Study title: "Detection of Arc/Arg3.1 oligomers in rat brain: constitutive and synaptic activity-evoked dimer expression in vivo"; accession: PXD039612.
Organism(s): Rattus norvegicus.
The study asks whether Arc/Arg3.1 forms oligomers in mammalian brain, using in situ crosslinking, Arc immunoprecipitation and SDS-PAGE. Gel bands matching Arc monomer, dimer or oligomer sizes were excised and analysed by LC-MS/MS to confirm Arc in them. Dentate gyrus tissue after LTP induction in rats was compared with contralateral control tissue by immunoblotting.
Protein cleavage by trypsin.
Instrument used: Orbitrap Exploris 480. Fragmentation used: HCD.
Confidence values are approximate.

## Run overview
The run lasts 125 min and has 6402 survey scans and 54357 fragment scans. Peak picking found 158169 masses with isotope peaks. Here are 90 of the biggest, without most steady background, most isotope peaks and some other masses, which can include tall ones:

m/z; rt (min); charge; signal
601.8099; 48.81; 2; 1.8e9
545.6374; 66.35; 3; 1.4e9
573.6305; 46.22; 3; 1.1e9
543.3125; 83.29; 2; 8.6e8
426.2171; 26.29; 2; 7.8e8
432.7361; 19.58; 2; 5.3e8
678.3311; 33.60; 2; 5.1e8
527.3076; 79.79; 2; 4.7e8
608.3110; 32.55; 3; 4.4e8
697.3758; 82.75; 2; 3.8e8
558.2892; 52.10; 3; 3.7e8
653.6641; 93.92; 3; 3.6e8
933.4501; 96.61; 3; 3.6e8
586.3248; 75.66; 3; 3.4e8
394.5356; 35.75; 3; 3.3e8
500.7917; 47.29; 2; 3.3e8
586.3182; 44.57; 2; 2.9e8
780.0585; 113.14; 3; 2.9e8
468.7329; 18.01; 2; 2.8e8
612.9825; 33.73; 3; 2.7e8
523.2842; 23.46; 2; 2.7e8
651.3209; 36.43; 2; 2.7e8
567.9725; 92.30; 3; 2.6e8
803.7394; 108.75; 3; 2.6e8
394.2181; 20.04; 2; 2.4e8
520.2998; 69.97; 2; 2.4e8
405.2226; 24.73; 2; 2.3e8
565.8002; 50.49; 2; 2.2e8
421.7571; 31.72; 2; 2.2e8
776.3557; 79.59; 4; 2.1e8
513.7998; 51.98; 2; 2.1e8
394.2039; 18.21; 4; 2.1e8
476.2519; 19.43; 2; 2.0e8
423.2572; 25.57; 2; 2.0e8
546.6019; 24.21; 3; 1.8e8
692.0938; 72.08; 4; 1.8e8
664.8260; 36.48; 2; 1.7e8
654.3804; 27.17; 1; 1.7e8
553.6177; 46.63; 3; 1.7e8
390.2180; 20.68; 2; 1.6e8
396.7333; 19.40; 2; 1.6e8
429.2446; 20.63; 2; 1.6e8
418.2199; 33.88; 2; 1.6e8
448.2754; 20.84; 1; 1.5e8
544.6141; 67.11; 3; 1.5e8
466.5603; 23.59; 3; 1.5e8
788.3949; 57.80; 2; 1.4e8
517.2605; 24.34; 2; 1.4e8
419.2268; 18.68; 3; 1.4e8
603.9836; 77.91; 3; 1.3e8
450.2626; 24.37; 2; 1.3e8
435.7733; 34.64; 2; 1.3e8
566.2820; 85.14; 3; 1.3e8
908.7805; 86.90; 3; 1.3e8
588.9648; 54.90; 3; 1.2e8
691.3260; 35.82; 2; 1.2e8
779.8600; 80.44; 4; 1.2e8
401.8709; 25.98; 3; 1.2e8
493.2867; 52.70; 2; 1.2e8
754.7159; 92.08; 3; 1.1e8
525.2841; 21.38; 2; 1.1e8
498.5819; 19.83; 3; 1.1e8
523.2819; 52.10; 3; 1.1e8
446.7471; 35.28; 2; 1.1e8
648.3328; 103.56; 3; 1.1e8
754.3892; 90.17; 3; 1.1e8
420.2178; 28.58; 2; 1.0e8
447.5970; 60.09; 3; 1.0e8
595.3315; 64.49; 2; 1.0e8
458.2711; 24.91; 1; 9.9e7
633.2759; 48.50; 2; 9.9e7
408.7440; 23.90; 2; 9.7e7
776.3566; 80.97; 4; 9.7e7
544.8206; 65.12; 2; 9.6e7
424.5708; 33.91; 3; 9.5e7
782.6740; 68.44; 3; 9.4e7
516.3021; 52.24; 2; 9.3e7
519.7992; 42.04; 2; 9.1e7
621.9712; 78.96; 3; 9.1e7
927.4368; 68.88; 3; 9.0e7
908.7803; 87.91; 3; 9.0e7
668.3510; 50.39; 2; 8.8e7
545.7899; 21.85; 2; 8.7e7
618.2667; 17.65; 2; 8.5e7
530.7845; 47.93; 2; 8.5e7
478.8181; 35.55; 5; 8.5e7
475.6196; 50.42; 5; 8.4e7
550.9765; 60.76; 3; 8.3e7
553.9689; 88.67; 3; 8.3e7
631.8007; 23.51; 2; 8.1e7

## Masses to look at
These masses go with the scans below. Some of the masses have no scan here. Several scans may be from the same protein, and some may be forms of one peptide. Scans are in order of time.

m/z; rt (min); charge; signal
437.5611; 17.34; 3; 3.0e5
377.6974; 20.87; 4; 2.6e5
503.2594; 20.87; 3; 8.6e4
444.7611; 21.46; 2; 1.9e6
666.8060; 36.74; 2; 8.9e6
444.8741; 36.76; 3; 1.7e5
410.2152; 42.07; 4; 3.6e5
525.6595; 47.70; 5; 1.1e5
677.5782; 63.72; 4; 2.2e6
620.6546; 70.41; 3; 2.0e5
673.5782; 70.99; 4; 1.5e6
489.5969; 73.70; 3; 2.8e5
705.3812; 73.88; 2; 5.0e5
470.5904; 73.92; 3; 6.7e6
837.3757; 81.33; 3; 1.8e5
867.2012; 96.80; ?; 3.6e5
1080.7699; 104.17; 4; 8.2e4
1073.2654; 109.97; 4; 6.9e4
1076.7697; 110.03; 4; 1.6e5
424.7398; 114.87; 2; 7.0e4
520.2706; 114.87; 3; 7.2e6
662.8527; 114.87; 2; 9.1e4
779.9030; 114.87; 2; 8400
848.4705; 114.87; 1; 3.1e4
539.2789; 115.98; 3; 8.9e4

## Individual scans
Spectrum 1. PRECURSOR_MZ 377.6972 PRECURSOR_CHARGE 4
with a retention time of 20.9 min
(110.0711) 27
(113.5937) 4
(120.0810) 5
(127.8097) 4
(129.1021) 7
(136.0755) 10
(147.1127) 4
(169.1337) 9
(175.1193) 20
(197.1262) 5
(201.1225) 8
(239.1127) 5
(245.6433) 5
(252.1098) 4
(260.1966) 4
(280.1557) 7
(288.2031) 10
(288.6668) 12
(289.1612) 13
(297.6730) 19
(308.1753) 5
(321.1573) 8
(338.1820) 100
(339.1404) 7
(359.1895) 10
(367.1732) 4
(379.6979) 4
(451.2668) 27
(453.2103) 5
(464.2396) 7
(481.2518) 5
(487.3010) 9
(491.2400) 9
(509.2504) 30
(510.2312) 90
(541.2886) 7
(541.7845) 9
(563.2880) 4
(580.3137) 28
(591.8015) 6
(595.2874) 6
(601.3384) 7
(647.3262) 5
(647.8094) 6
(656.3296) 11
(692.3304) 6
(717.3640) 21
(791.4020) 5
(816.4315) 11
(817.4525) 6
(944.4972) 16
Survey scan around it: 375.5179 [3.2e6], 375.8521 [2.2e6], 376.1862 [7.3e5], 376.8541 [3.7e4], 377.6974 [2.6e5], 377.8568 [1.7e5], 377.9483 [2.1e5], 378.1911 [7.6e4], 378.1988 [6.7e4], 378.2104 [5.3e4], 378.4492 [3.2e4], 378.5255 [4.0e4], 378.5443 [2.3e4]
Assigned peaks:
y1 +R: 175.12
y2 +L: 288.20
y3 +Y: 451.27
y4 +E: 580.31
y5 +H: 717.36
y5++: 359.19
y6 +V: 816.43
y7 +Q: 944.50
y8++ +H: 541.29
y9++ +T: 591.80
y10++ +E: 656.33
b2 +PV: 197.13
b6: 692.33
b7 +V: 791.40
y4-NH3: 563.29
y7-NH3++: 464.24
y10-H2O++: 647.33
y10-NH3++: 647.81
a2: 169.13
internal-THQ: 367.17
imm(H): 110.07
imm(Y): 136.08
Proposed peptide: PVETHQVHEYLR (prob. 99%)
Protein: a variant or close relative of Serine/threonine-protein phosphatase 2A 55 kDa regulatory subunit B alpha isoform (Ppp2r2a, P36876)

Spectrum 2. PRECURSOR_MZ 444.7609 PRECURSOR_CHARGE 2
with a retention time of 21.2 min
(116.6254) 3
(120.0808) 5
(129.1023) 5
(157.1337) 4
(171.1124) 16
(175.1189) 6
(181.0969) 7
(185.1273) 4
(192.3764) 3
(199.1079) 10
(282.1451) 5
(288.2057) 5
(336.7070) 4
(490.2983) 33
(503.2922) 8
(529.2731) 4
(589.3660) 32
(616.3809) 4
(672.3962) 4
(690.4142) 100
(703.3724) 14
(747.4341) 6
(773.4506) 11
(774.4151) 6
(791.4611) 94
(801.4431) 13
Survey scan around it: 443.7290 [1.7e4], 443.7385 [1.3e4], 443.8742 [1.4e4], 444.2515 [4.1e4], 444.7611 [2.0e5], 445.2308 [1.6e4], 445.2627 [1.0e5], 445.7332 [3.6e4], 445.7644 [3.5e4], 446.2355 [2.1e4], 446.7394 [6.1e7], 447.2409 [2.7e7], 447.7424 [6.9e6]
Assigned peaks:
y1 +R: 175.12
y2 +L: 288.21
y4 +TT: 490.30
y5 +V: 589.37
y6 +T: 690.41
y7 +T: 791.46
b2 +PT: 199.11
y6-H2O++: 336.71
y7-H2O: 773.45
b2-H2O: 181.10
b3-H2O: 282.15
a2: 171.11
Proposed peptide: PTTVTTLR (prob. 99%)
Protein: Serine/threonine-protein phosphatase 2A 55 kDa regulatory subunit B alpha isoform (Ppp2r2a, P36876)

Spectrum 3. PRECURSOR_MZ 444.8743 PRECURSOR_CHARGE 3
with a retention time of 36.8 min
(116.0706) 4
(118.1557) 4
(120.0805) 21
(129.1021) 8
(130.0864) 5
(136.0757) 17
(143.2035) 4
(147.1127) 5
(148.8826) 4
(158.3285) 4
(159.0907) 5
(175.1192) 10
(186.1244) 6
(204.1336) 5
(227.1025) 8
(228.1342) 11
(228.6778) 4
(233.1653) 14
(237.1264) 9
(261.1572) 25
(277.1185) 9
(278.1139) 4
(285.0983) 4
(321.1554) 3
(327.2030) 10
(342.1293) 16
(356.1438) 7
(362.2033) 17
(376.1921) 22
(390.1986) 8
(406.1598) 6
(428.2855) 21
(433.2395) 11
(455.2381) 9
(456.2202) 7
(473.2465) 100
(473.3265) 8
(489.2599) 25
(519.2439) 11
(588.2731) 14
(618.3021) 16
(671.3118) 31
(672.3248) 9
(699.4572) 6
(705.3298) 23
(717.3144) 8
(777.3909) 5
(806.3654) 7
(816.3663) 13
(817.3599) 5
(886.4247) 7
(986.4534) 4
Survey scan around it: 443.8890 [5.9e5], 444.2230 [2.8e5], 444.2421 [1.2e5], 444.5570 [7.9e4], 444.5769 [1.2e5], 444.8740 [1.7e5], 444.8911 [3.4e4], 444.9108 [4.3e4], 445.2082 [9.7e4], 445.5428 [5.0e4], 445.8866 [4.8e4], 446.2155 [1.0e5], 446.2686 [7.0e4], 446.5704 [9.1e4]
Assigned peaks:
y1 +R: 175.12
y3 +SN: 376.19
y4 +P: 473.25
y4++: 237.13
y5 +D: 588.27
y6 +E: 717.31
b2 +LF: 261.16
b3 +E: 390.20
b4 +E: 519.24
y4-H2O: 455.24
y4-NH3: 456.22
a2: 233.17
a3: 362.20
internal-EP: 227.10
internal-FE: 277.12
internal-PED: 342.13
internal-EEP: 356.14
internal-FEE: 406.16
imm(F): 120.08
Proposed peptide: LFEEPEDPSNR (prob. 99%)
Protein: Serine/threonine-protein phosphatase 2A 55 kDa regulatory subunit B alpha isoform (Ppp2r2a, P36876) (or a close relative)

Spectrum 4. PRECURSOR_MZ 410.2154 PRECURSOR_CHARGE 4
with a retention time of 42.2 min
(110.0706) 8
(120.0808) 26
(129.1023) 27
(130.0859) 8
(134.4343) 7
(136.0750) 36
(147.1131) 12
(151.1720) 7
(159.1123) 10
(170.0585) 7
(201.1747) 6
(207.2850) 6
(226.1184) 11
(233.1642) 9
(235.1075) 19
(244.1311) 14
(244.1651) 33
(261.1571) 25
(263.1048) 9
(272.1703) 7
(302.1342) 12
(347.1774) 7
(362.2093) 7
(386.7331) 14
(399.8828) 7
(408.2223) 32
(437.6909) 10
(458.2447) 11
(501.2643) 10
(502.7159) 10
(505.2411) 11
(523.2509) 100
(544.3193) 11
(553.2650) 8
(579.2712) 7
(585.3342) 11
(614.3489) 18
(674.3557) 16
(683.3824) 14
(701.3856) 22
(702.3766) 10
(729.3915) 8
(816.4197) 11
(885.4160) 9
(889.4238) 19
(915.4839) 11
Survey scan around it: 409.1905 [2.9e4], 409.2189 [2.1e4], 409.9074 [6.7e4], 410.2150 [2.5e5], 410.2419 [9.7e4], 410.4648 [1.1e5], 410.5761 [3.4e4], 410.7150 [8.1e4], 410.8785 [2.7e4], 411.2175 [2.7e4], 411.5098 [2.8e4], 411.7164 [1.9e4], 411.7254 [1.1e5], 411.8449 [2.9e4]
Assigned peaks:
y1 +K: 147.11
y2 +N: 261.16
y3 +F: 408.22
y4 +D: 523.25
b2++ +KK: 129.10
b4 +DE: 501.26
b5 +I: 614.35
b6 +S: 701.39
b8 +VD: 915.48
b8++: 458.24
y1-NH3: 130.09
y2-NH3: 244.13
y4-H2O: 505.24
b6-H2O: 683.38
internal-DF-CO: 235.11
internal-DF: 263.10
internal-SVD: 302.13
imm(F): 120.08
Proposed peptide: KKDEISVDSLDFNK (prob. 99%)
Protein: Serine/threonine-protein phosphatase 2A 55 kDa regulatory subunit B alpha isoform (Ppp2r2a, P36876) (or a close relative)

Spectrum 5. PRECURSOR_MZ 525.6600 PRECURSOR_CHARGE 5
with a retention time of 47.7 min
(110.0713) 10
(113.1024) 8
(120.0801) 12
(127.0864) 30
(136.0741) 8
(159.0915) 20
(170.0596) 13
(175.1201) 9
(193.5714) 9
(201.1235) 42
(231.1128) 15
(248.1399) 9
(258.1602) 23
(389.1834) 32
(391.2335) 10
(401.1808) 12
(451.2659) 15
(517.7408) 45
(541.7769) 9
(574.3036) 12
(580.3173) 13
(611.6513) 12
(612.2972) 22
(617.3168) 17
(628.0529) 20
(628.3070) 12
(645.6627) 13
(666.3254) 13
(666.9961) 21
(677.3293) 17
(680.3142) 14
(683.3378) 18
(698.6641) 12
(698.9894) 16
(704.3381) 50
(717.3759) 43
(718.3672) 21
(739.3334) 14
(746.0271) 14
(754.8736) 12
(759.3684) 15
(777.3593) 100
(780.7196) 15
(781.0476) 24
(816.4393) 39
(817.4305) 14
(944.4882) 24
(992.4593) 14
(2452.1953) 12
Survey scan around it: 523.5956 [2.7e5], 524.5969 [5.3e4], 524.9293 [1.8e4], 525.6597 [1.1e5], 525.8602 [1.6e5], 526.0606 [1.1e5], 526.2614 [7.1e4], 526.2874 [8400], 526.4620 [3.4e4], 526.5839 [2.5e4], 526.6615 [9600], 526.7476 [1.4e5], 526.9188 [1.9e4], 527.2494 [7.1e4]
Relative to scan 1, the neutral mass is about 1116.50 Da heavier. The peaks in common include scan 1's y1, y3, y4, y5, y6 and y7.
Assigned peaks:
y1 +R: 175.12
y3 +YL: 451.27
y4 +E: 580.32
y5 +H: 717.38
y6 +V: 816.44
y7 +Q: 944.49
y14+++: 574.30
y15+++ +E: 617.32
y16+++ +M[Oxidation]: 666.33
y17+++ +N: 704.34
b3 +VWD: 401.18
b5 +LN: 628.31
a2: 258.16
imm(H): 110.07
imm(Y): 136.07
imm(W): 159.09
Proposed peptide: VWDLNM[Oxidation]EGRPVETHQVHEYLR (prob. 99%)
Protein: a variant or close relative of Serine/threonine-protein phosphatase 2A 55 kDa regulatory subunit B alpha isoform (Ppp2r2a, P36876)

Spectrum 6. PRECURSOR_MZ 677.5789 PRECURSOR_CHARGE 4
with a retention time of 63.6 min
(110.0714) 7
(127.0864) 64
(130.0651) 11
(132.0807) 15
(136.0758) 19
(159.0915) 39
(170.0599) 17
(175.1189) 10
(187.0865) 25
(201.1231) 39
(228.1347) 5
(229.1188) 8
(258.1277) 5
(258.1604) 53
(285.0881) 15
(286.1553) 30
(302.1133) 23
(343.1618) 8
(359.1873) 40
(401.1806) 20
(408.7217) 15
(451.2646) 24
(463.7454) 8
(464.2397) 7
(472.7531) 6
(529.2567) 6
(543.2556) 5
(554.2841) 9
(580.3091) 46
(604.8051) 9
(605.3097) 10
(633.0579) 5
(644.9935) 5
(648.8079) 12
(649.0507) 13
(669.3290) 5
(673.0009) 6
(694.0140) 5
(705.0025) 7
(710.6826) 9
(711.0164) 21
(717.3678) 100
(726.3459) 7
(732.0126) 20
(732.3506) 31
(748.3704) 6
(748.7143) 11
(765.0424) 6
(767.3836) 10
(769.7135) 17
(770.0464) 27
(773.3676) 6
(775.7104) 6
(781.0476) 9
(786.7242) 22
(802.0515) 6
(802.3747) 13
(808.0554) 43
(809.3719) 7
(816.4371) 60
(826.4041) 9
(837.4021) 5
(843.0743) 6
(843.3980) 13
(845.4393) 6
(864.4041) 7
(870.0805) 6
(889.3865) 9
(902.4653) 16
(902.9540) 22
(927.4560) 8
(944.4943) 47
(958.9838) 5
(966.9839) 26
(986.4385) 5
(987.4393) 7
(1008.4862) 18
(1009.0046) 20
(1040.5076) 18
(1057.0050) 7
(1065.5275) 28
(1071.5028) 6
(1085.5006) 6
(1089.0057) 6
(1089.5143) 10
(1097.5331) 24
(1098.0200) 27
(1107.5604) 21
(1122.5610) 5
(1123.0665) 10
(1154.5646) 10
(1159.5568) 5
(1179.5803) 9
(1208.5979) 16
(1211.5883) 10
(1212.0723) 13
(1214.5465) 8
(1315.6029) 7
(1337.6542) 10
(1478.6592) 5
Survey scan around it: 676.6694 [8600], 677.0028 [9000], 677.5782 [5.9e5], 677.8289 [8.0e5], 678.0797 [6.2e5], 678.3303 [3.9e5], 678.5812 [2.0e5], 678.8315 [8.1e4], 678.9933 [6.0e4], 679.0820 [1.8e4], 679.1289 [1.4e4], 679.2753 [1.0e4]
Assigned peaks:
y1 +R: 175.12
y3 +YL: 451.26
y4 +E: 580.31
y5 +H: 717.37
y5++: 359.19
y6 +V: 816.44
y6++: 408.72
y7 +Q: 944.49
y7++: 472.75
y8 +Y: 1107.56
y8++: 554.28
y9 +T: 1208.60
y9++: 604.81
y10 +E: 1337.65
y10++: 669.33
y12++ +PV: 767.38
y13++ +R: 845.44
y14++ +N: 902.47
y15++ +E: 966.98
y15+++: 644.99
y16++ +M[Oxidation]: 1040.51
y17++ +N: 1097.53
y17+++: 732.01
y18+++ +L: 769.71
y19++ +D: 1211.59
y19+++: 808.06
y20+++ +W: 870.08
b2 +VW: 286.16
b3 +D: 401.18
y7-H2O++: 463.75
y7-NH3++: 464.24
y17-CH4SO++: 1065.53
y17-NH3++: 1089.01
y19-CH4SO++: 1179.58
a2: 258.16
internal-DL-CO: 201.12
internal-LN: 228.13
internal-DL: 229.12
internal-WD: 302.11
internal-DLN: 343.16
internal-HEYL: 543.26
imm(H): 110.07
imm(Y): 136.08
imm(W): 159.09
y9++ M+1: 605.31
y17+++ M+1: 732.35
y18+++ M+1: 770.05
y17-NH3++ M+1: 1089.51
Proposed peptide: VWDLNM[Oxidation]ENRPVETYQVHEYLR (prob. 99%)
Protein: Serine/threonine-protein phosphatase 2A 55 kDa regulatory subunit B alpha isoform (Ppp2r2a, P36876)

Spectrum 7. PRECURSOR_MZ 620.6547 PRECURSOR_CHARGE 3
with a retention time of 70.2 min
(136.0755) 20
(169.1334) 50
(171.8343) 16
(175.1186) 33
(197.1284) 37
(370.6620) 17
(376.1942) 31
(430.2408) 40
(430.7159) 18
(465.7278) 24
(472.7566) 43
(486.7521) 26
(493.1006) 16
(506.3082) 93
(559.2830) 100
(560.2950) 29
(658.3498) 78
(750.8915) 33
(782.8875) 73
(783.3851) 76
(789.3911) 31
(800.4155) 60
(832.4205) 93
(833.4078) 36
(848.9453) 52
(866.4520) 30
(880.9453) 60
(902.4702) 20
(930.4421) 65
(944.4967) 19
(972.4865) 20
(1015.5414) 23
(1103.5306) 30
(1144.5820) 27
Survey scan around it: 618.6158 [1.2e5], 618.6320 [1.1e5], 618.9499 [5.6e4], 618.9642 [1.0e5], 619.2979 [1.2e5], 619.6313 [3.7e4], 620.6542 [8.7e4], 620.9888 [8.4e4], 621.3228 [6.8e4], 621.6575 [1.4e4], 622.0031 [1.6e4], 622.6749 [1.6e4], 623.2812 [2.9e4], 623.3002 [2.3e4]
Assigned peaks:
y1 +R: 175.12
y4 +ASP: 430.24
y5 +E: 559.28
y6 +V: 658.35
y7 +M: 789.39
y8 +L: 902.47
y13++: 782.89
y14++ +V: 832.42
y15++ +P: 880.95
b2 +VP: 197.13
y14-CH4SO++: 800.42
y15-CH4SO++: 848.95
a2: 169.13
y13++ M+1: 783.39
Proposed peptide: VPVFRPM[Oxidation]DLMVEASPR (prob. 98%)
Protein: Serine/threonine-protein phosphatase 2A 55 kDa regulatory subunit B alpha isoform (Ppp2r2a, P36876)

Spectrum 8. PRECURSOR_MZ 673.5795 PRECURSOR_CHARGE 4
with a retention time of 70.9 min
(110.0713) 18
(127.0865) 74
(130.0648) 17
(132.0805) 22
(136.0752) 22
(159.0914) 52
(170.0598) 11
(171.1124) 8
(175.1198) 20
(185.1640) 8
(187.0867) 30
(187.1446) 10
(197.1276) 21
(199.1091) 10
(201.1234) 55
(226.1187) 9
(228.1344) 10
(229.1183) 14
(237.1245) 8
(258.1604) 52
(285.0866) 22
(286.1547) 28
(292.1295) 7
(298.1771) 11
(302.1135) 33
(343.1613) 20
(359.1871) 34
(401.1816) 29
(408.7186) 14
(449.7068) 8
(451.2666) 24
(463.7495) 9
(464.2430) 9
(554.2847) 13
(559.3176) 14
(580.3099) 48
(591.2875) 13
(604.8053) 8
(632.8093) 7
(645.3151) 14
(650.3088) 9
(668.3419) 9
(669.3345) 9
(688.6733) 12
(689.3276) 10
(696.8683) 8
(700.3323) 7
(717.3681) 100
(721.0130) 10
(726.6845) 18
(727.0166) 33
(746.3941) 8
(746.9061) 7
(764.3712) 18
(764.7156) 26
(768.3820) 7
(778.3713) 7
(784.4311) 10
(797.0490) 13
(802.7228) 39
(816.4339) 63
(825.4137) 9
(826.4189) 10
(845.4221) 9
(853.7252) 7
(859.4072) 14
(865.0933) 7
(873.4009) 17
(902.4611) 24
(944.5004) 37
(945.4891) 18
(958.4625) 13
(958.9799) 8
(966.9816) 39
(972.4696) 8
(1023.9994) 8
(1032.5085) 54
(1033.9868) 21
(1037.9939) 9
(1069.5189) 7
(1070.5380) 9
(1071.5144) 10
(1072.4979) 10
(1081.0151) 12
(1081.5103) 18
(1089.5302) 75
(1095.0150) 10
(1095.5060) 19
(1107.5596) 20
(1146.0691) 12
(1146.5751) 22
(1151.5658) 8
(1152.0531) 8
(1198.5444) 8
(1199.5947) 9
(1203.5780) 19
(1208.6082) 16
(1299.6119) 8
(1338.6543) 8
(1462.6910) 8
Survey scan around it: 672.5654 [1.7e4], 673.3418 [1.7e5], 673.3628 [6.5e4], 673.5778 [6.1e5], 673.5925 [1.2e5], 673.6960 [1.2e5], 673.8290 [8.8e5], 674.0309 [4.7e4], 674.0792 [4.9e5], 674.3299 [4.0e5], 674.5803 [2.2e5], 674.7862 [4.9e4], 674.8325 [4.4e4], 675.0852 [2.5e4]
Compared with scan 6, the neutral mass is about 16.00 Da lighter. Recurring here: scan 6's y7, y8, y8++, y9, y9++, y10++, y14++ and y15++. Shifted by that mass, divided by the ion's charge: that scan's y16++ to 1032.51, y17++ to 1089.53, y17+++ to 726.68, y18+++ to 764.37, y19++ to 1203.58.
Assigned peaks:
y1 +R: 175.12
y3 +YL: 451.27
y4 +E: 580.31
y5 +H: 717.37
y5++: 359.19
y6 +V: 816.43
y6++: 408.72
y7 +Q: 944.50
y8 +Y: 1107.56
y8++: 554.28
y9 +T: 1208.61
y9++: 604.81
y10++ +E: 669.33
y14++: 902.46
y15++ +E: 966.98
y16++ +M: 1032.51
y16+++: 688.67
y17++ +N: 1089.53
y17+++: 726.68
y18++ +L: 1146.07
y18+++: 764.37
y19++ +D: 1203.58
y19+++: 802.72
b2 +VW: 286.15
b3 +D: 401.18
y7-H2O++: 463.75
y7-NH3++: 464.24
y15-NH3++: 958.46
y16-NH3++: 1024.00
y17-NH3++: 1081.02
a2: 258.16
internal-PV: 197.13
internal-DL-CO: 201.12
internal-LN: 228.13
internal-DL: 229.12
internal-YQ: 292.13
internal-WD: 302.11
internal-DLN: 343.16
imm(H): 110.07
imm(Y): 136.08
imm(W): 159.09
y17+++ M+1: 727.02
y17-NH3++ M+1: 1081.51
y18++ M+1: 1146.58
Proposed peptide: VWDLNMENRPVETYQVHEYLR (prob. 99%)
Protein: Serine/threonine-protein phosphatase 2A 55 kDa regulatory subunit B alpha isoform (Ppp2r2a, P36876)

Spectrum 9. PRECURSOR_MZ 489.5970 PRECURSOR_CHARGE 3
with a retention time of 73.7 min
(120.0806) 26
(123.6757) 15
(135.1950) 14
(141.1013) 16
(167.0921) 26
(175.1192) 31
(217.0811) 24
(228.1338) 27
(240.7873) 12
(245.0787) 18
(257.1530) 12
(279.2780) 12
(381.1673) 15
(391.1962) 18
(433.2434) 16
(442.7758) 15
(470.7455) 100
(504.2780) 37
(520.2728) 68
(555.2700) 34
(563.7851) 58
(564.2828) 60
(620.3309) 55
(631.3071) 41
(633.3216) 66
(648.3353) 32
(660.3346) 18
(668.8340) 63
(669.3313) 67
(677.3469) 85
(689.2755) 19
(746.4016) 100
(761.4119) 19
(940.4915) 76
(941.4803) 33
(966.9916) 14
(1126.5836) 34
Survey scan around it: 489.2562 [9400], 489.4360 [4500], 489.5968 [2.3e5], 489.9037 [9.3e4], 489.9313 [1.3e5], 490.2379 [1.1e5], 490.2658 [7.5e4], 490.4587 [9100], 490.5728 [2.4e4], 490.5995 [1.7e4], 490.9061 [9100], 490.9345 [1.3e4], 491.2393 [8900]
Assigned peaks:
y1 +R: 175.12
y3 +TD: 391.20
y4 +I: 504.28
y5 +E: 633.32
y6 +L: 746.40
y7 +H[Carbamidomethyl]: 940.49
y7++: 470.75
y8 +W: 1126.58
y8++: 563.79
y9++ +L: 620.33
y10++ +N: 677.35
b2 +IN: 228.13
y8-NH3++: 555.27
y10-NH3++: 668.83
internal-TD: 217.08
internal-WH[Carbamidomethyl]: 381.17
y8++ M+1: 564.28
y10-NH3++ M+1: 669.33
Proposed peptide: INLWH[Carbamidomethyl]LEITDR (prob. 90%)
Protein: Serine/threonine-protein phosphatase 2A 55 kDa regulatory subunit B alpha isoform (Ppp2r2a, P36876) (or a close relative)

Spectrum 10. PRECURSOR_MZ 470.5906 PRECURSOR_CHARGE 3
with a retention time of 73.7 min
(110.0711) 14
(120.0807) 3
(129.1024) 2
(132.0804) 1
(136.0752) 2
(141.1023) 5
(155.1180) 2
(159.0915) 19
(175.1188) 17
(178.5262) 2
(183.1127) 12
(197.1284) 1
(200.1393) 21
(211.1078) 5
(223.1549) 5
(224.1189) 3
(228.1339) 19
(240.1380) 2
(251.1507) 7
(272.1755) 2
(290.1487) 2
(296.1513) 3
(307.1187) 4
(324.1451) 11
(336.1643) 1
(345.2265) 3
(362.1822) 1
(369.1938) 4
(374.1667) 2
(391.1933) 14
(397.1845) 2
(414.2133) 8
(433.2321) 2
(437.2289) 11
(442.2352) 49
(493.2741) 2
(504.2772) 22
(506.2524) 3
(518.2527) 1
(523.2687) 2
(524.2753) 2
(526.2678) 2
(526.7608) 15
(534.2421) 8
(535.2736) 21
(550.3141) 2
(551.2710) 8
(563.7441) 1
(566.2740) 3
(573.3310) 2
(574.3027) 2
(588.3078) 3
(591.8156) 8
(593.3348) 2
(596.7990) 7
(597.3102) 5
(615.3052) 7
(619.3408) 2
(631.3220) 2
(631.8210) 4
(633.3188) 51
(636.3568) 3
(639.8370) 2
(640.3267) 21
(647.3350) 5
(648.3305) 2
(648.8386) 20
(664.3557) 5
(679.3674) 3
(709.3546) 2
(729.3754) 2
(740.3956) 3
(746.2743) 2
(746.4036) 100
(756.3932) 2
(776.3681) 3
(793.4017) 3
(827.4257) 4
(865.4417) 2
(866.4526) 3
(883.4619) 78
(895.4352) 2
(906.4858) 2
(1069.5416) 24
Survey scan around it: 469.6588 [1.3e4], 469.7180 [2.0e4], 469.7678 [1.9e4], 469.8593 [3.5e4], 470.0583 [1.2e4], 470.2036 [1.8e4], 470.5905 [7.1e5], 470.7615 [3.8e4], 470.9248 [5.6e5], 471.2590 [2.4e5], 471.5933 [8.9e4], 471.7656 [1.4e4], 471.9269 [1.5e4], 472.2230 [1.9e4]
Compared with scan 9, this peptide measures about 57.02 Da lighter. Recurring here: that scan's b2, y1, y3, y4, y5 and y6. Shifted by that mass, divided by the ion's charge: that scan's y7 to 883.46, y7++ to 442.24, y8 to 1069.54, y8++ to 535.27, y9++ to 591.82.
Assigned peaks:
y1 +R: 175.12
y2 +D: 290.15
y3 +T: 391.19
y4 +I: 504.28
y5 +E: 633.32
y6 +L: 746.40
y7 +H: 883.46
y7++: 442.24
y8 +W: 1069.54
y8++: 535.27
y9++ +L: 591.82
y10++ +N: 648.84
b2 +IN: 228.13
b5 +LWH: 664.36
b7 +LE: 906.49
y3-NH3: 374.17
y5-H2O: 615.31
y6-NH3: 729.38
y7-H2O++: 433.23
y8-H2O++: 526.27
y8-NH3++: 526.76
y10-H2O++: 639.84
y10-NH3++: 640.33
b2-NH3: 211.11
b5-NH3: 647.34
a2: 200.14
a5: 636.36
internal-HL-CO: 223.15
internal-HL: 251.15
internal-WH-CO: 296.15
internal-WH: 324.15
internal-NLW: 414.21
internal-LWH: 437.23
internal-HLEI: 493.27
internal-LWHL: 550.31
internal-NLWH: 551.27
internal-WHLE: 566.27
imm(H): 110.07
imm(W): 159.09
Proposed peptide: INLWHLEITDR (prob. 99%)
Protein: Serine/threonine-protein phosphatase 2A 55 kDa regulatory subunit B alpha isoform (Ppp2r2a, P36876) (or a close relative)

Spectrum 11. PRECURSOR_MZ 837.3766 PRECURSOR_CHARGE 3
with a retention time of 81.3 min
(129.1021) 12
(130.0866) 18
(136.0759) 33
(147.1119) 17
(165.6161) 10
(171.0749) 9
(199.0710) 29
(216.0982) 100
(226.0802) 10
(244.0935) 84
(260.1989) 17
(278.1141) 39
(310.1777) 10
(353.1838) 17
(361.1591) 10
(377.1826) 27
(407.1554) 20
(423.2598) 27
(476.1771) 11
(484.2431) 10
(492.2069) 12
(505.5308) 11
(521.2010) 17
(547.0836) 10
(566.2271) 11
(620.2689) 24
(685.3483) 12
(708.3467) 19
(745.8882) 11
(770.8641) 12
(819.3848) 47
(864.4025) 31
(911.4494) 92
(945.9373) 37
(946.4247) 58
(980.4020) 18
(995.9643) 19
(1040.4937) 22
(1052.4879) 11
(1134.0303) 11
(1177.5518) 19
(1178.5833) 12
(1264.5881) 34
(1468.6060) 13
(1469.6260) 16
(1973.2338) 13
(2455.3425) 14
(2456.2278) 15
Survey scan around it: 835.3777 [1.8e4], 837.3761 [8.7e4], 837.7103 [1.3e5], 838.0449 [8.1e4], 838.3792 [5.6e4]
Assigned peaks:
y1 +K: 147.11
y2 +L: 260.20
y3 +Y: 423.26
y5 +FD: 685.35
y7 +PE: 911.45
y8 +E: 1040.49
y9 +H: 1177.55
y10 +S: 1264.59
y14++: 864.40
y15++ +Y: 945.94
y17++ +NV: 1052.49
y18++ +Y: 1134.03
b2 +[Carbamidomethyl]-GE: 244.09
b3 +Y: 407.16
b4 +N: 521.20
b5 +V: 620.27
y1-H2O: 129.10
y1-NH3: 130.09
b2-H2O: 226.08
a2: 216.10
internal-YN: 278.11
internal-YNV: 377.18
imm(Y): 136.08
Proposed peptide: [Carbamidomethyl]-GEYNVYSTFQSHEPEFDYLK (prob. 65%) / GE[Carbamidomethyl]YNVYSTFQSHEPEFDYLK (prob. 5%)
Same sequence; the site is what is uncertain.
Protein: Serine/threonine-protein phosphatase 2A 55 kDa regulatory subunit B alpha isoform (Ppp2r2a, P36876) (or a close relative), if the peptide is right

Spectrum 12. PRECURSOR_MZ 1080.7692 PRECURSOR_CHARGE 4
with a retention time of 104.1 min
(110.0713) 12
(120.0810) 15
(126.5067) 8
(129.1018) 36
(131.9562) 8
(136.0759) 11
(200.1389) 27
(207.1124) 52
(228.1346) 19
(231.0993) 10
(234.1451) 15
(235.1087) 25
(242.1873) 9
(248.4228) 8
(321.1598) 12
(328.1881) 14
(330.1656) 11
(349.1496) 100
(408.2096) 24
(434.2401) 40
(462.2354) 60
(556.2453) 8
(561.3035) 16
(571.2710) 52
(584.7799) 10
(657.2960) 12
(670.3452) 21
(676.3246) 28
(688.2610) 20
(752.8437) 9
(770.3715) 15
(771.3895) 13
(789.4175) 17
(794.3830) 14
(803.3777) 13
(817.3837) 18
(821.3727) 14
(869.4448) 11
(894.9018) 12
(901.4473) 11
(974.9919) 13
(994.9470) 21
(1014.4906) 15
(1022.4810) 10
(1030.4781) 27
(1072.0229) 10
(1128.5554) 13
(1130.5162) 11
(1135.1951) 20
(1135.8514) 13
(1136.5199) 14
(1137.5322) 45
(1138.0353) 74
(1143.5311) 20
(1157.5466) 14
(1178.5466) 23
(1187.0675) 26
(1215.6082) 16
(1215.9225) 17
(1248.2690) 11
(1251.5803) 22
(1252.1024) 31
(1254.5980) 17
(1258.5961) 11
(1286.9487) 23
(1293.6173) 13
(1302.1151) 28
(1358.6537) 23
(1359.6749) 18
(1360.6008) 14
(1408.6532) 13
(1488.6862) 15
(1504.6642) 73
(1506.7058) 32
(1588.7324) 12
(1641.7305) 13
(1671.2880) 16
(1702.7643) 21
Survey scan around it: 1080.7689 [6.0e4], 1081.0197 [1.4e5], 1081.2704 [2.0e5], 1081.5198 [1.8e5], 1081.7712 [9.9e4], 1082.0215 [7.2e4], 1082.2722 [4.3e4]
Assigned peaks:
y2 +SK: 234.15
y4 +SS: 408.21
y5 +Y: 571.27
y6 +V: 670.35
y13: 1504.66
y13++: 752.84
y14 +H: 1641.73
y14++: 821.37
y15++ +F: 894.90
y17++ +AE: 994.95
y18++ +A: 1030.48
y20++ +IT: 1137.53
y21++ +V: 1187.07
y22++ +E: 1251.58
y23++ +T: 1302.12
y24++ +L: 1358.65
y30+++: 1135.20
y34+++: 1286.95
b2 +SF: 235.11
b3 +N: 349.15
b4 +I: 462.24
b5 +V: 561.30
b6 +D: 676.32
b7 +I: 789.42
y1-H2O: 129.10
y9-H2O: 1014.49
y21-NH3++: 1178.55
b14-NH3++: 794.38
a2: 207.11
a3: 321.16
a4: 434.24
internal-NI-CO: 200.14
internal-NI: 228.13
internal-TE: 231.10
internal-IK: 242.19
internal-IVD: 328.19
internal-TEV: 330.17
internal-PANM[Oxidation]EE: 688.26
imm(H): 110.07
imm(F): 120.08
imm(Y): 136.08
y20++ M+1: 1138.04
Proposed peptide: SFNIVDIKPANM[Oxidation]EELTEVITAAEFHPNSC[Propionamide]NTFVYSSSK (prob. 70%)
Protein: Serine/threonine-protein phosphatase 2A 55 kDa regulatory subunit B alpha isoform (Ppp2r2a, P36876), if the peptide is right

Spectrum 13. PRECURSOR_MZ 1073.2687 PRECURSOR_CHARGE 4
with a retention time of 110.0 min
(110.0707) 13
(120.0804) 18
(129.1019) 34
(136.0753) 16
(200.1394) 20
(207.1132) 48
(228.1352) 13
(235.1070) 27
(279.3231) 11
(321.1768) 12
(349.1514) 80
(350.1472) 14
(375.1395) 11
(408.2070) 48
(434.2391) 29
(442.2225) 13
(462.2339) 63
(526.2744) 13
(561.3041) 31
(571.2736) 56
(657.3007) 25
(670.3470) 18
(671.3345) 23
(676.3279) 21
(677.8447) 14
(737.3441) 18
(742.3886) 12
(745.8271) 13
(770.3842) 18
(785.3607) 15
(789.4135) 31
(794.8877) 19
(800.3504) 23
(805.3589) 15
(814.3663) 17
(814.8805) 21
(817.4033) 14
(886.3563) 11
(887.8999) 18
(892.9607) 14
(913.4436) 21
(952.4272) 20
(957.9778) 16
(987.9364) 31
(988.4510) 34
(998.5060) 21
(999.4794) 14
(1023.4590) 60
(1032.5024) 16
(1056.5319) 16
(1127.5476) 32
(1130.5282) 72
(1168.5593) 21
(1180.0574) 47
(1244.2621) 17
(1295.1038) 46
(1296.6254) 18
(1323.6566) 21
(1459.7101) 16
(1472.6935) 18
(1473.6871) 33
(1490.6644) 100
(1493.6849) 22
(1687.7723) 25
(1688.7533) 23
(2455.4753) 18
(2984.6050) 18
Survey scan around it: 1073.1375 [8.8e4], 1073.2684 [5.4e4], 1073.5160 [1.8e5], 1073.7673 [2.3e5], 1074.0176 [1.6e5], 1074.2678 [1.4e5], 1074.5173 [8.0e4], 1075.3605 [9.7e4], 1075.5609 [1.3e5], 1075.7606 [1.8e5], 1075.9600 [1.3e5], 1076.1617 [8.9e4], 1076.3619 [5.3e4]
Assigned peaks:
y3 +SSK: 321.18
y4 +S: 408.21
y5 +Y: 571.27
y6 +V: 670.35
y7 +F: 817.40
y9 +NT: 1032.50
y13: 1490.66
y13++: 745.83
y14++ +H: 814.37
y15++ +F: 887.90
y16++ +E: 952.43
y17++ +A: 987.94
y18++ +A: 1023.46
y20++ +IT: 1130.53
y21++ +V: 1180.06
y23++ +TE: 1295.10
b2 +SF: 235.11
b3 +N: 349.15
b4 +I: 462.23
b5 +V: 561.30
b6 +D: 676.33
b7 +I: 789.41
b13: 1459.71
b14++ +E: 794.89
y1-H2O: 129.10
y14-H2O++: 805.36
b16-H2O++: 892.96
b17-NH3++: 957.98
b24-NH3++: 1323.66
a2: 207.11
a4: 434.24
internal-NI-CO: 200.14
internal-NI: 228.14
imm(H): 110.07
imm(F): 120.08
imm(Y): 136.08
Proposed peptide: SFNIVDIKPANMEELTEVITAAEFHPNSC[Carbamidomethyl]NTFVYSSSK (prob. 99%)
Protein: Serine/threonine-protein phosphatase 2A 55 kDa regulatory subunit B alpha isoform (Ppp2r2a, P36876)

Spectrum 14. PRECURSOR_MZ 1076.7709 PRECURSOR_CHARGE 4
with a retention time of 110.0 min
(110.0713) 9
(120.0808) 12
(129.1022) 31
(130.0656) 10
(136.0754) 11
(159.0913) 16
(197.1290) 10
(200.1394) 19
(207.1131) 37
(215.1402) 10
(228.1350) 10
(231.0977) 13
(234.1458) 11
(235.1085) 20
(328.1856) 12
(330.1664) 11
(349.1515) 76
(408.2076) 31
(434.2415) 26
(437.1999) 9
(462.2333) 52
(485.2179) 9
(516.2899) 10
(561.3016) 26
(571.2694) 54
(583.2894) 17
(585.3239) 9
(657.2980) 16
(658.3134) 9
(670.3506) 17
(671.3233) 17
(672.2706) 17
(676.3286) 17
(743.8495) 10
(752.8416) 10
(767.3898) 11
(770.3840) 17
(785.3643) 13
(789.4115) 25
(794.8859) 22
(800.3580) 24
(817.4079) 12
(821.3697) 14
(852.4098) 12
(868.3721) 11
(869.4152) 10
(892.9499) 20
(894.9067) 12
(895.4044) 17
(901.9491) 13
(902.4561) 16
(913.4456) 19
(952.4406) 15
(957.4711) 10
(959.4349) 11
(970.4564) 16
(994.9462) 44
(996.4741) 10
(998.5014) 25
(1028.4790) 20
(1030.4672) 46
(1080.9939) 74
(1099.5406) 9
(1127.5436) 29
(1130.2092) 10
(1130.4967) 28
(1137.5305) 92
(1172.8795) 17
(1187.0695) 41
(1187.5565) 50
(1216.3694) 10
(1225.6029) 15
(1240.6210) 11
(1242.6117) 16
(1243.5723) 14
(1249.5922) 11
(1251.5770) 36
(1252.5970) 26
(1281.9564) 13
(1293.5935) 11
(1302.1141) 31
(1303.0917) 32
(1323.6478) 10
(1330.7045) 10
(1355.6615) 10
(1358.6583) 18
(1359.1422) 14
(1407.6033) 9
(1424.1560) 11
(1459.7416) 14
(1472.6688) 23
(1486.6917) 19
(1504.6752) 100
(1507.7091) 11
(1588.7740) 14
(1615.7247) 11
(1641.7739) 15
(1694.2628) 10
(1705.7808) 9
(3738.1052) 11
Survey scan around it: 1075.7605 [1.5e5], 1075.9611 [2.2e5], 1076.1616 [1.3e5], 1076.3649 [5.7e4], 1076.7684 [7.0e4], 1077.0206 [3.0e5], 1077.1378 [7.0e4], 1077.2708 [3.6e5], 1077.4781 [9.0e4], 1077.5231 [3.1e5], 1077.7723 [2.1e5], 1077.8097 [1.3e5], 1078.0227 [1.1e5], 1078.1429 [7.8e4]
Compared with scan 13, this peptide measures about 14.01 Da heavier. Shared peaks include scan 13's b6, b7, b13, b14++, y4, y5, y6 and y7. Shifted by that mass, divided by the ion's charge: that scan's y13 to 1504.68, y13++ to 752.84, y14++ to 821.37, y15++ to 894.91, y16++ to 959.43.
Assigned peaks:
y2 +SK: 234.15
y4 +SS: 408.21
y5 +Y: 571.27
y6 +V: 670.35
y7 +F: 817.41
y11: 1293.59
y12 +N: 1407.60
y13 +P: 1504.68
y13++: 752.84
y14++ +H: 821.37
y15++ +F: 894.91
y16++ +E: 959.43
y17++ +A: 994.95
y18++ +A: 1030.47
y19++ +T: 1080.99
y20++ +I: 1137.53
y21++ +V: 1187.07
y22++ +E: 1251.58
y23++ +T: 1302.11
y24++ +L: 1358.66
y30++: 1694.26
b2 +SF: 235.11
b3 +N: 349.15
b4 +I: 462.23
b5 +V: 561.30
b6 +D: 676.33
b7 +I: 789.41
b12: 1330.70
b13 +E: 1459.74
b14 +E: 1588.77
b14++: 794.89
b16++ +LT: 901.95
y1-H2O: 129.10
y13-H2O: 1486.69
y13-H2O++: 743.85
b6-H2O: 658.31
b16-H2O++: 892.95
b17-H2O++: 957.47
b24-NH3++: 1323.65
a2: 207.11
a4: 434.24
internal-LT-H2O: 197.13
internal-NI-CO: 200.14
internal-LT: 215.14
internal-NI: 228.14
internal-TE: 231.10
internal-IVD: 328.19
internal-TEV: 330.17
internal-AEFH: 485.22
internal-PANMEE: 672.27
imm(H): 110.07
imm(F): 120.08
imm(Y): 136.08
y15++ M+1: 895.40
b16++ M+1: 902.46
Proposed peptide: SFNIVDIKPANMEELTEVITAAEFHPNSC[Propionamide]NTFVYSSSK (prob. 70%)
Protein: Serine/threonine-protein phosphatase 2A 55 kDa regulatory subunit B alpha isoform (Ppp2r2a, P36876), if the peptide is right

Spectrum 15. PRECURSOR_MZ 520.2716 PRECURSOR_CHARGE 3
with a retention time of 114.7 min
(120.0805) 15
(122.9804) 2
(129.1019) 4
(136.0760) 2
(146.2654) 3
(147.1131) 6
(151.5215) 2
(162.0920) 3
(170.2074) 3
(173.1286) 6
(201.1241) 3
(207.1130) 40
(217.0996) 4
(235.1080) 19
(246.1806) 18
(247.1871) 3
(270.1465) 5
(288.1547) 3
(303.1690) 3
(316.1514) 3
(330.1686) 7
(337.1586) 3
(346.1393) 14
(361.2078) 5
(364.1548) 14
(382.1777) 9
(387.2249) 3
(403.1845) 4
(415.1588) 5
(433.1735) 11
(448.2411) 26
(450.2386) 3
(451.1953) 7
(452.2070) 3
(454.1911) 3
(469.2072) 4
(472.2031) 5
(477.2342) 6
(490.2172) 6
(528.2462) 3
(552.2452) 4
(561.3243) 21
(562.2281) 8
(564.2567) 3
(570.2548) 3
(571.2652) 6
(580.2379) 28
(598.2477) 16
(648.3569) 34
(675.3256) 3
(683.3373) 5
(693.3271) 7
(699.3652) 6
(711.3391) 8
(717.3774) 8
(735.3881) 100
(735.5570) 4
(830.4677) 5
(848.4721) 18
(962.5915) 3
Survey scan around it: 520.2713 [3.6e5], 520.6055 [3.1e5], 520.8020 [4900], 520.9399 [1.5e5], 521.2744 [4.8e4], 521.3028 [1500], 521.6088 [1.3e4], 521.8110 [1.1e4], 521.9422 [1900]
Assigned peaks:
y1 +K: 147.11
y2 +V: 246.18
y3 +D: 361.21
y4 +S: 448.24
y5 +I: 561.32
y6 +S: 648.36
y7 +S: 735.39
y8 +I: 848.47
b2 +SF: 235.11
b3 +F: 382.18
b4 +S: 469.21
b5 +E: 598.25
b6 +I: 711.34
y1-H2O: 129.10
y7-H2O: 717.38
y8-H2O: 830.47
b2-H2O: 217.10
b4-H2O: 451.20
b5-H2O: 580.24
b6-H2O: 693.33
a2: 207.11
a5: 570.25
a6: 683.34
internal-IS-CO: 173.13
internal-IS: 201.12
internal-ISS-H2O: 270.15
internal-ISS: 288.15
internal-ISD: 316.15
internal-SEI: 330.17
internal-SISD: 403.18
internal-FSEI: 477.23
imm(F): 120.08
Proposed peptide: SFFSEIISSISDVK (prob. 99%)
Protein: Serine/threonine-protein phosphatase 2A 55 kDa regulatory subunit B alpha isoform (Ppp2r2a, P36876) (or a close relative)

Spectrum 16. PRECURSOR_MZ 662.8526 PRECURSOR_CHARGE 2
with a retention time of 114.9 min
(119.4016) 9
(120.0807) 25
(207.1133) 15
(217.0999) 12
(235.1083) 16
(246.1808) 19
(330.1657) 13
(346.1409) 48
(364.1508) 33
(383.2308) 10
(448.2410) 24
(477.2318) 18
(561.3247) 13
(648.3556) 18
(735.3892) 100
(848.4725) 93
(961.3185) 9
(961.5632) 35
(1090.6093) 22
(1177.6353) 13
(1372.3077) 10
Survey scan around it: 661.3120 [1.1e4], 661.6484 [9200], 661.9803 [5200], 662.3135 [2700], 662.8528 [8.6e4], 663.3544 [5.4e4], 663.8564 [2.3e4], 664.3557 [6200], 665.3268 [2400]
Against scan 15, the neutral mass is about 234.10 Da lighter. The two peak together, so the shorter may have broken off the longer in the ion source. Recurring here: that scan's y2, y4, y5, y6, y7 and y8. Moved by the same mass: that scan's b4 to 235.11 (b2 here), b5 to 364.15 (b3 here), b6 to 477.23 (b4 here).
Assigned peaks:
y2 +VK: 246.18
y4 +SD: 448.24
y5 +I: 561.32
y6 +S: 648.36
y7 +S: 735.39
y8 +I: 848.47
y9 +I: 961.56
y10 +E: 1090.61
y11 +S: 1177.64
b2 +FS: 235.11
b3 +E: 364.15
b4 +I: 477.23
b2-H2O: 217.10
b3-H2O: 346.14
a2: 207.11
internal-SEI: 330.17
imm(F): 120.08
Proposed peptide: FSEIISSISDVK (prob. 99%)
Protein: Serine/threonine-protein phosphatase 2A 55 kDa regulatory subunit B alpha isoform (Ppp2r2a, P36876) (or a close relative)

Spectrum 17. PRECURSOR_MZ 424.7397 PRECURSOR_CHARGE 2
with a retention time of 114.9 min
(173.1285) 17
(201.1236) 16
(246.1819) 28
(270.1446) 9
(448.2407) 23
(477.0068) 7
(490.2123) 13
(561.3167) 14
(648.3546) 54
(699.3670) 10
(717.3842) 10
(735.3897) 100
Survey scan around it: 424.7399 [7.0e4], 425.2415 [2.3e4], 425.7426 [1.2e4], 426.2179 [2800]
Against scan 16, the neutral mass is about 476.23 Da lighter. The two peak together, so the shorter may have broken off the longer in the ion source. Shared peaks include that scan's y2, y4, y6 and y7.
Assigned peaks:
y2 +VK: 246.18
y4 +SD: 448.24
y6 +SI: 648.35
y7 +S: 735.39
b2 +IS: 201.12
y7-H2O: 717.38
b3-H2O: 270.14
a2: 173.13
Proposed peptide: ISSISDVK (prob. 99%)
Protein: Serine/threonine-protein phosphatase 2A 55 kDa regulatory subunit B alpha isoform (Ppp2r2a, P36876) (or a close relative)

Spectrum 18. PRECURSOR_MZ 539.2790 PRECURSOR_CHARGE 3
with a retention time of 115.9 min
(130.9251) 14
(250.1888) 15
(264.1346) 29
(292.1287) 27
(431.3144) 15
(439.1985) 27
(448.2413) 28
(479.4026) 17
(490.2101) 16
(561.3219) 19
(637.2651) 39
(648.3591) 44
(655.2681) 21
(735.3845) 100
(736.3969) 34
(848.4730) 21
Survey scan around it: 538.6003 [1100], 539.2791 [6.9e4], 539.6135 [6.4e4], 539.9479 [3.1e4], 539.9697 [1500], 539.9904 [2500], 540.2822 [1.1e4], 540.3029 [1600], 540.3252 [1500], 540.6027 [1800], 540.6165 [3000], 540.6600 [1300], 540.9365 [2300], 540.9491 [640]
Compared with scan 15, this peptide measures about 57.02 Da heavier. The peaks in common include scan 15's y4, y5, y6, y7 and y8. Shifted by that mass: that scan's b2 to 292.13, b3 to 439.20, b5 to 655.27.
Assigned peaks:
y4: 448.24
y5 +I: 561.32
y6 +S: 648.36
y7 +S: 735.38
y8 +I: 848.47
y13++: 736.40
b2 +[Carbamidomethyl]-SF: 292.13
b3 +F: 439.20
b5 +SE: 655.27
b5-H2O: 637.27
a2: 264.13
Proposed peptide: [Carbamidomethyl]-SFFSEIISSISDVK (prob. 90%)
Protein: Serine/threonine-protein phosphatase 2A 55 kDa regulatory subunit B alpha isoform (Ppp2r2a, P36876) (or a close relative)

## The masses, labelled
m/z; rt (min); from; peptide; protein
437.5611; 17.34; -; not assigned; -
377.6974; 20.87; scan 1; PVETHQVHEYLR; a variant or close relative of Ppp2r2a
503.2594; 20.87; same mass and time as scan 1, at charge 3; PVETHQVHEYLR; a variant or close relative of Ppp2r2a
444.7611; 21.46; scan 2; PTTVTTLR; Ppp2r2a
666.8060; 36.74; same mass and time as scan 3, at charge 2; LFEEPEDPSNR; Ppp2r2a (or a close relative)
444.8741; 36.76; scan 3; LFEEPEDPSNR; Ppp2r2a (or a close relative)
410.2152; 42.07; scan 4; KKDEISVDSLDFNK; Ppp2r2a (or a close relative)
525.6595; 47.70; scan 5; VWDLNM[Oxidation]EGRPVETHQVHEYLR; a variant or close relative of Ppp2r2a
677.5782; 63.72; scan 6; VWDLNM[Oxidation]ENRPVETYQVHEYLR; Ppp2r2a
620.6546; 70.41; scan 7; VPVFRPM[Oxidation]DLMVEASPR; Ppp2r2a
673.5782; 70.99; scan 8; VWDLNMENRPVETYQVHEYLR; Ppp2r2a
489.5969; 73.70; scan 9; INLWH[Carbamidomethyl]LEITDR; Ppp2r2a (or a close relative)
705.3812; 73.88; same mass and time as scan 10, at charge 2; INLWHLEITDR; Ppp2r2a (or a close relative)
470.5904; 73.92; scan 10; INLWHLEITDR; Ppp2r2a (or a close relative)
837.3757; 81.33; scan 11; [Carbamidomethyl]-GEYNVYSTFQSHEPEFDYLK (uncertain); Ppp2r2a (or a close relative), if the peptide is right
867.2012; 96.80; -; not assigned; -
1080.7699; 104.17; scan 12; SFNIVDIKPANM[Oxidation]EELTEVITAAEFHPNSC[Propionamide]NTFVYSSSK (uncertain); Ppp2r2a, if the peptide is right
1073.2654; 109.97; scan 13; SFNIVDIKPANMEELTEVITAAEFHPNSC[Carbamidomethyl]NTFVYSSSK; Ppp2r2a
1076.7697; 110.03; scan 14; SFNIVDIKPANMEELTEVITAAEFHPNSC[Propionamide]NTFVYSSSK (uncertain); Ppp2r2a, if the peptide is right
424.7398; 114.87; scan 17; ISSISDVK; Ppp2r2a (or a close relative)
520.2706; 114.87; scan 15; SFFSEIISSISDVK; Ppp2r2a (or a close relative)
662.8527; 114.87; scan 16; FSEIISSISDVK; Ppp2r2a (or a close relative)
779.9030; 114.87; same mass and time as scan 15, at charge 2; SFFSEIISSISDVK; Ppp2r2a (or a close relative)
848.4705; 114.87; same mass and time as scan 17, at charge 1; ISSISDVK; Ppp2r2a (or a close relative)
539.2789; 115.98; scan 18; [Carbamidomethyl]-SFFSEIISSISDVK; Ppp2r2a (or a close relative)

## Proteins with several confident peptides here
- Scans 1, 2, 3, 4, 5, 6, 7, 8, 9, 10, 13, 15, 16, 17 and 18: 12 peptides of Serine/threonine-protein phosphatase 2A 55 kDa regulatory subunit B alpha isoform (Ppp2r2a, P36876) or of its close relatives. Scans 11, 12 and 14 may belong here too.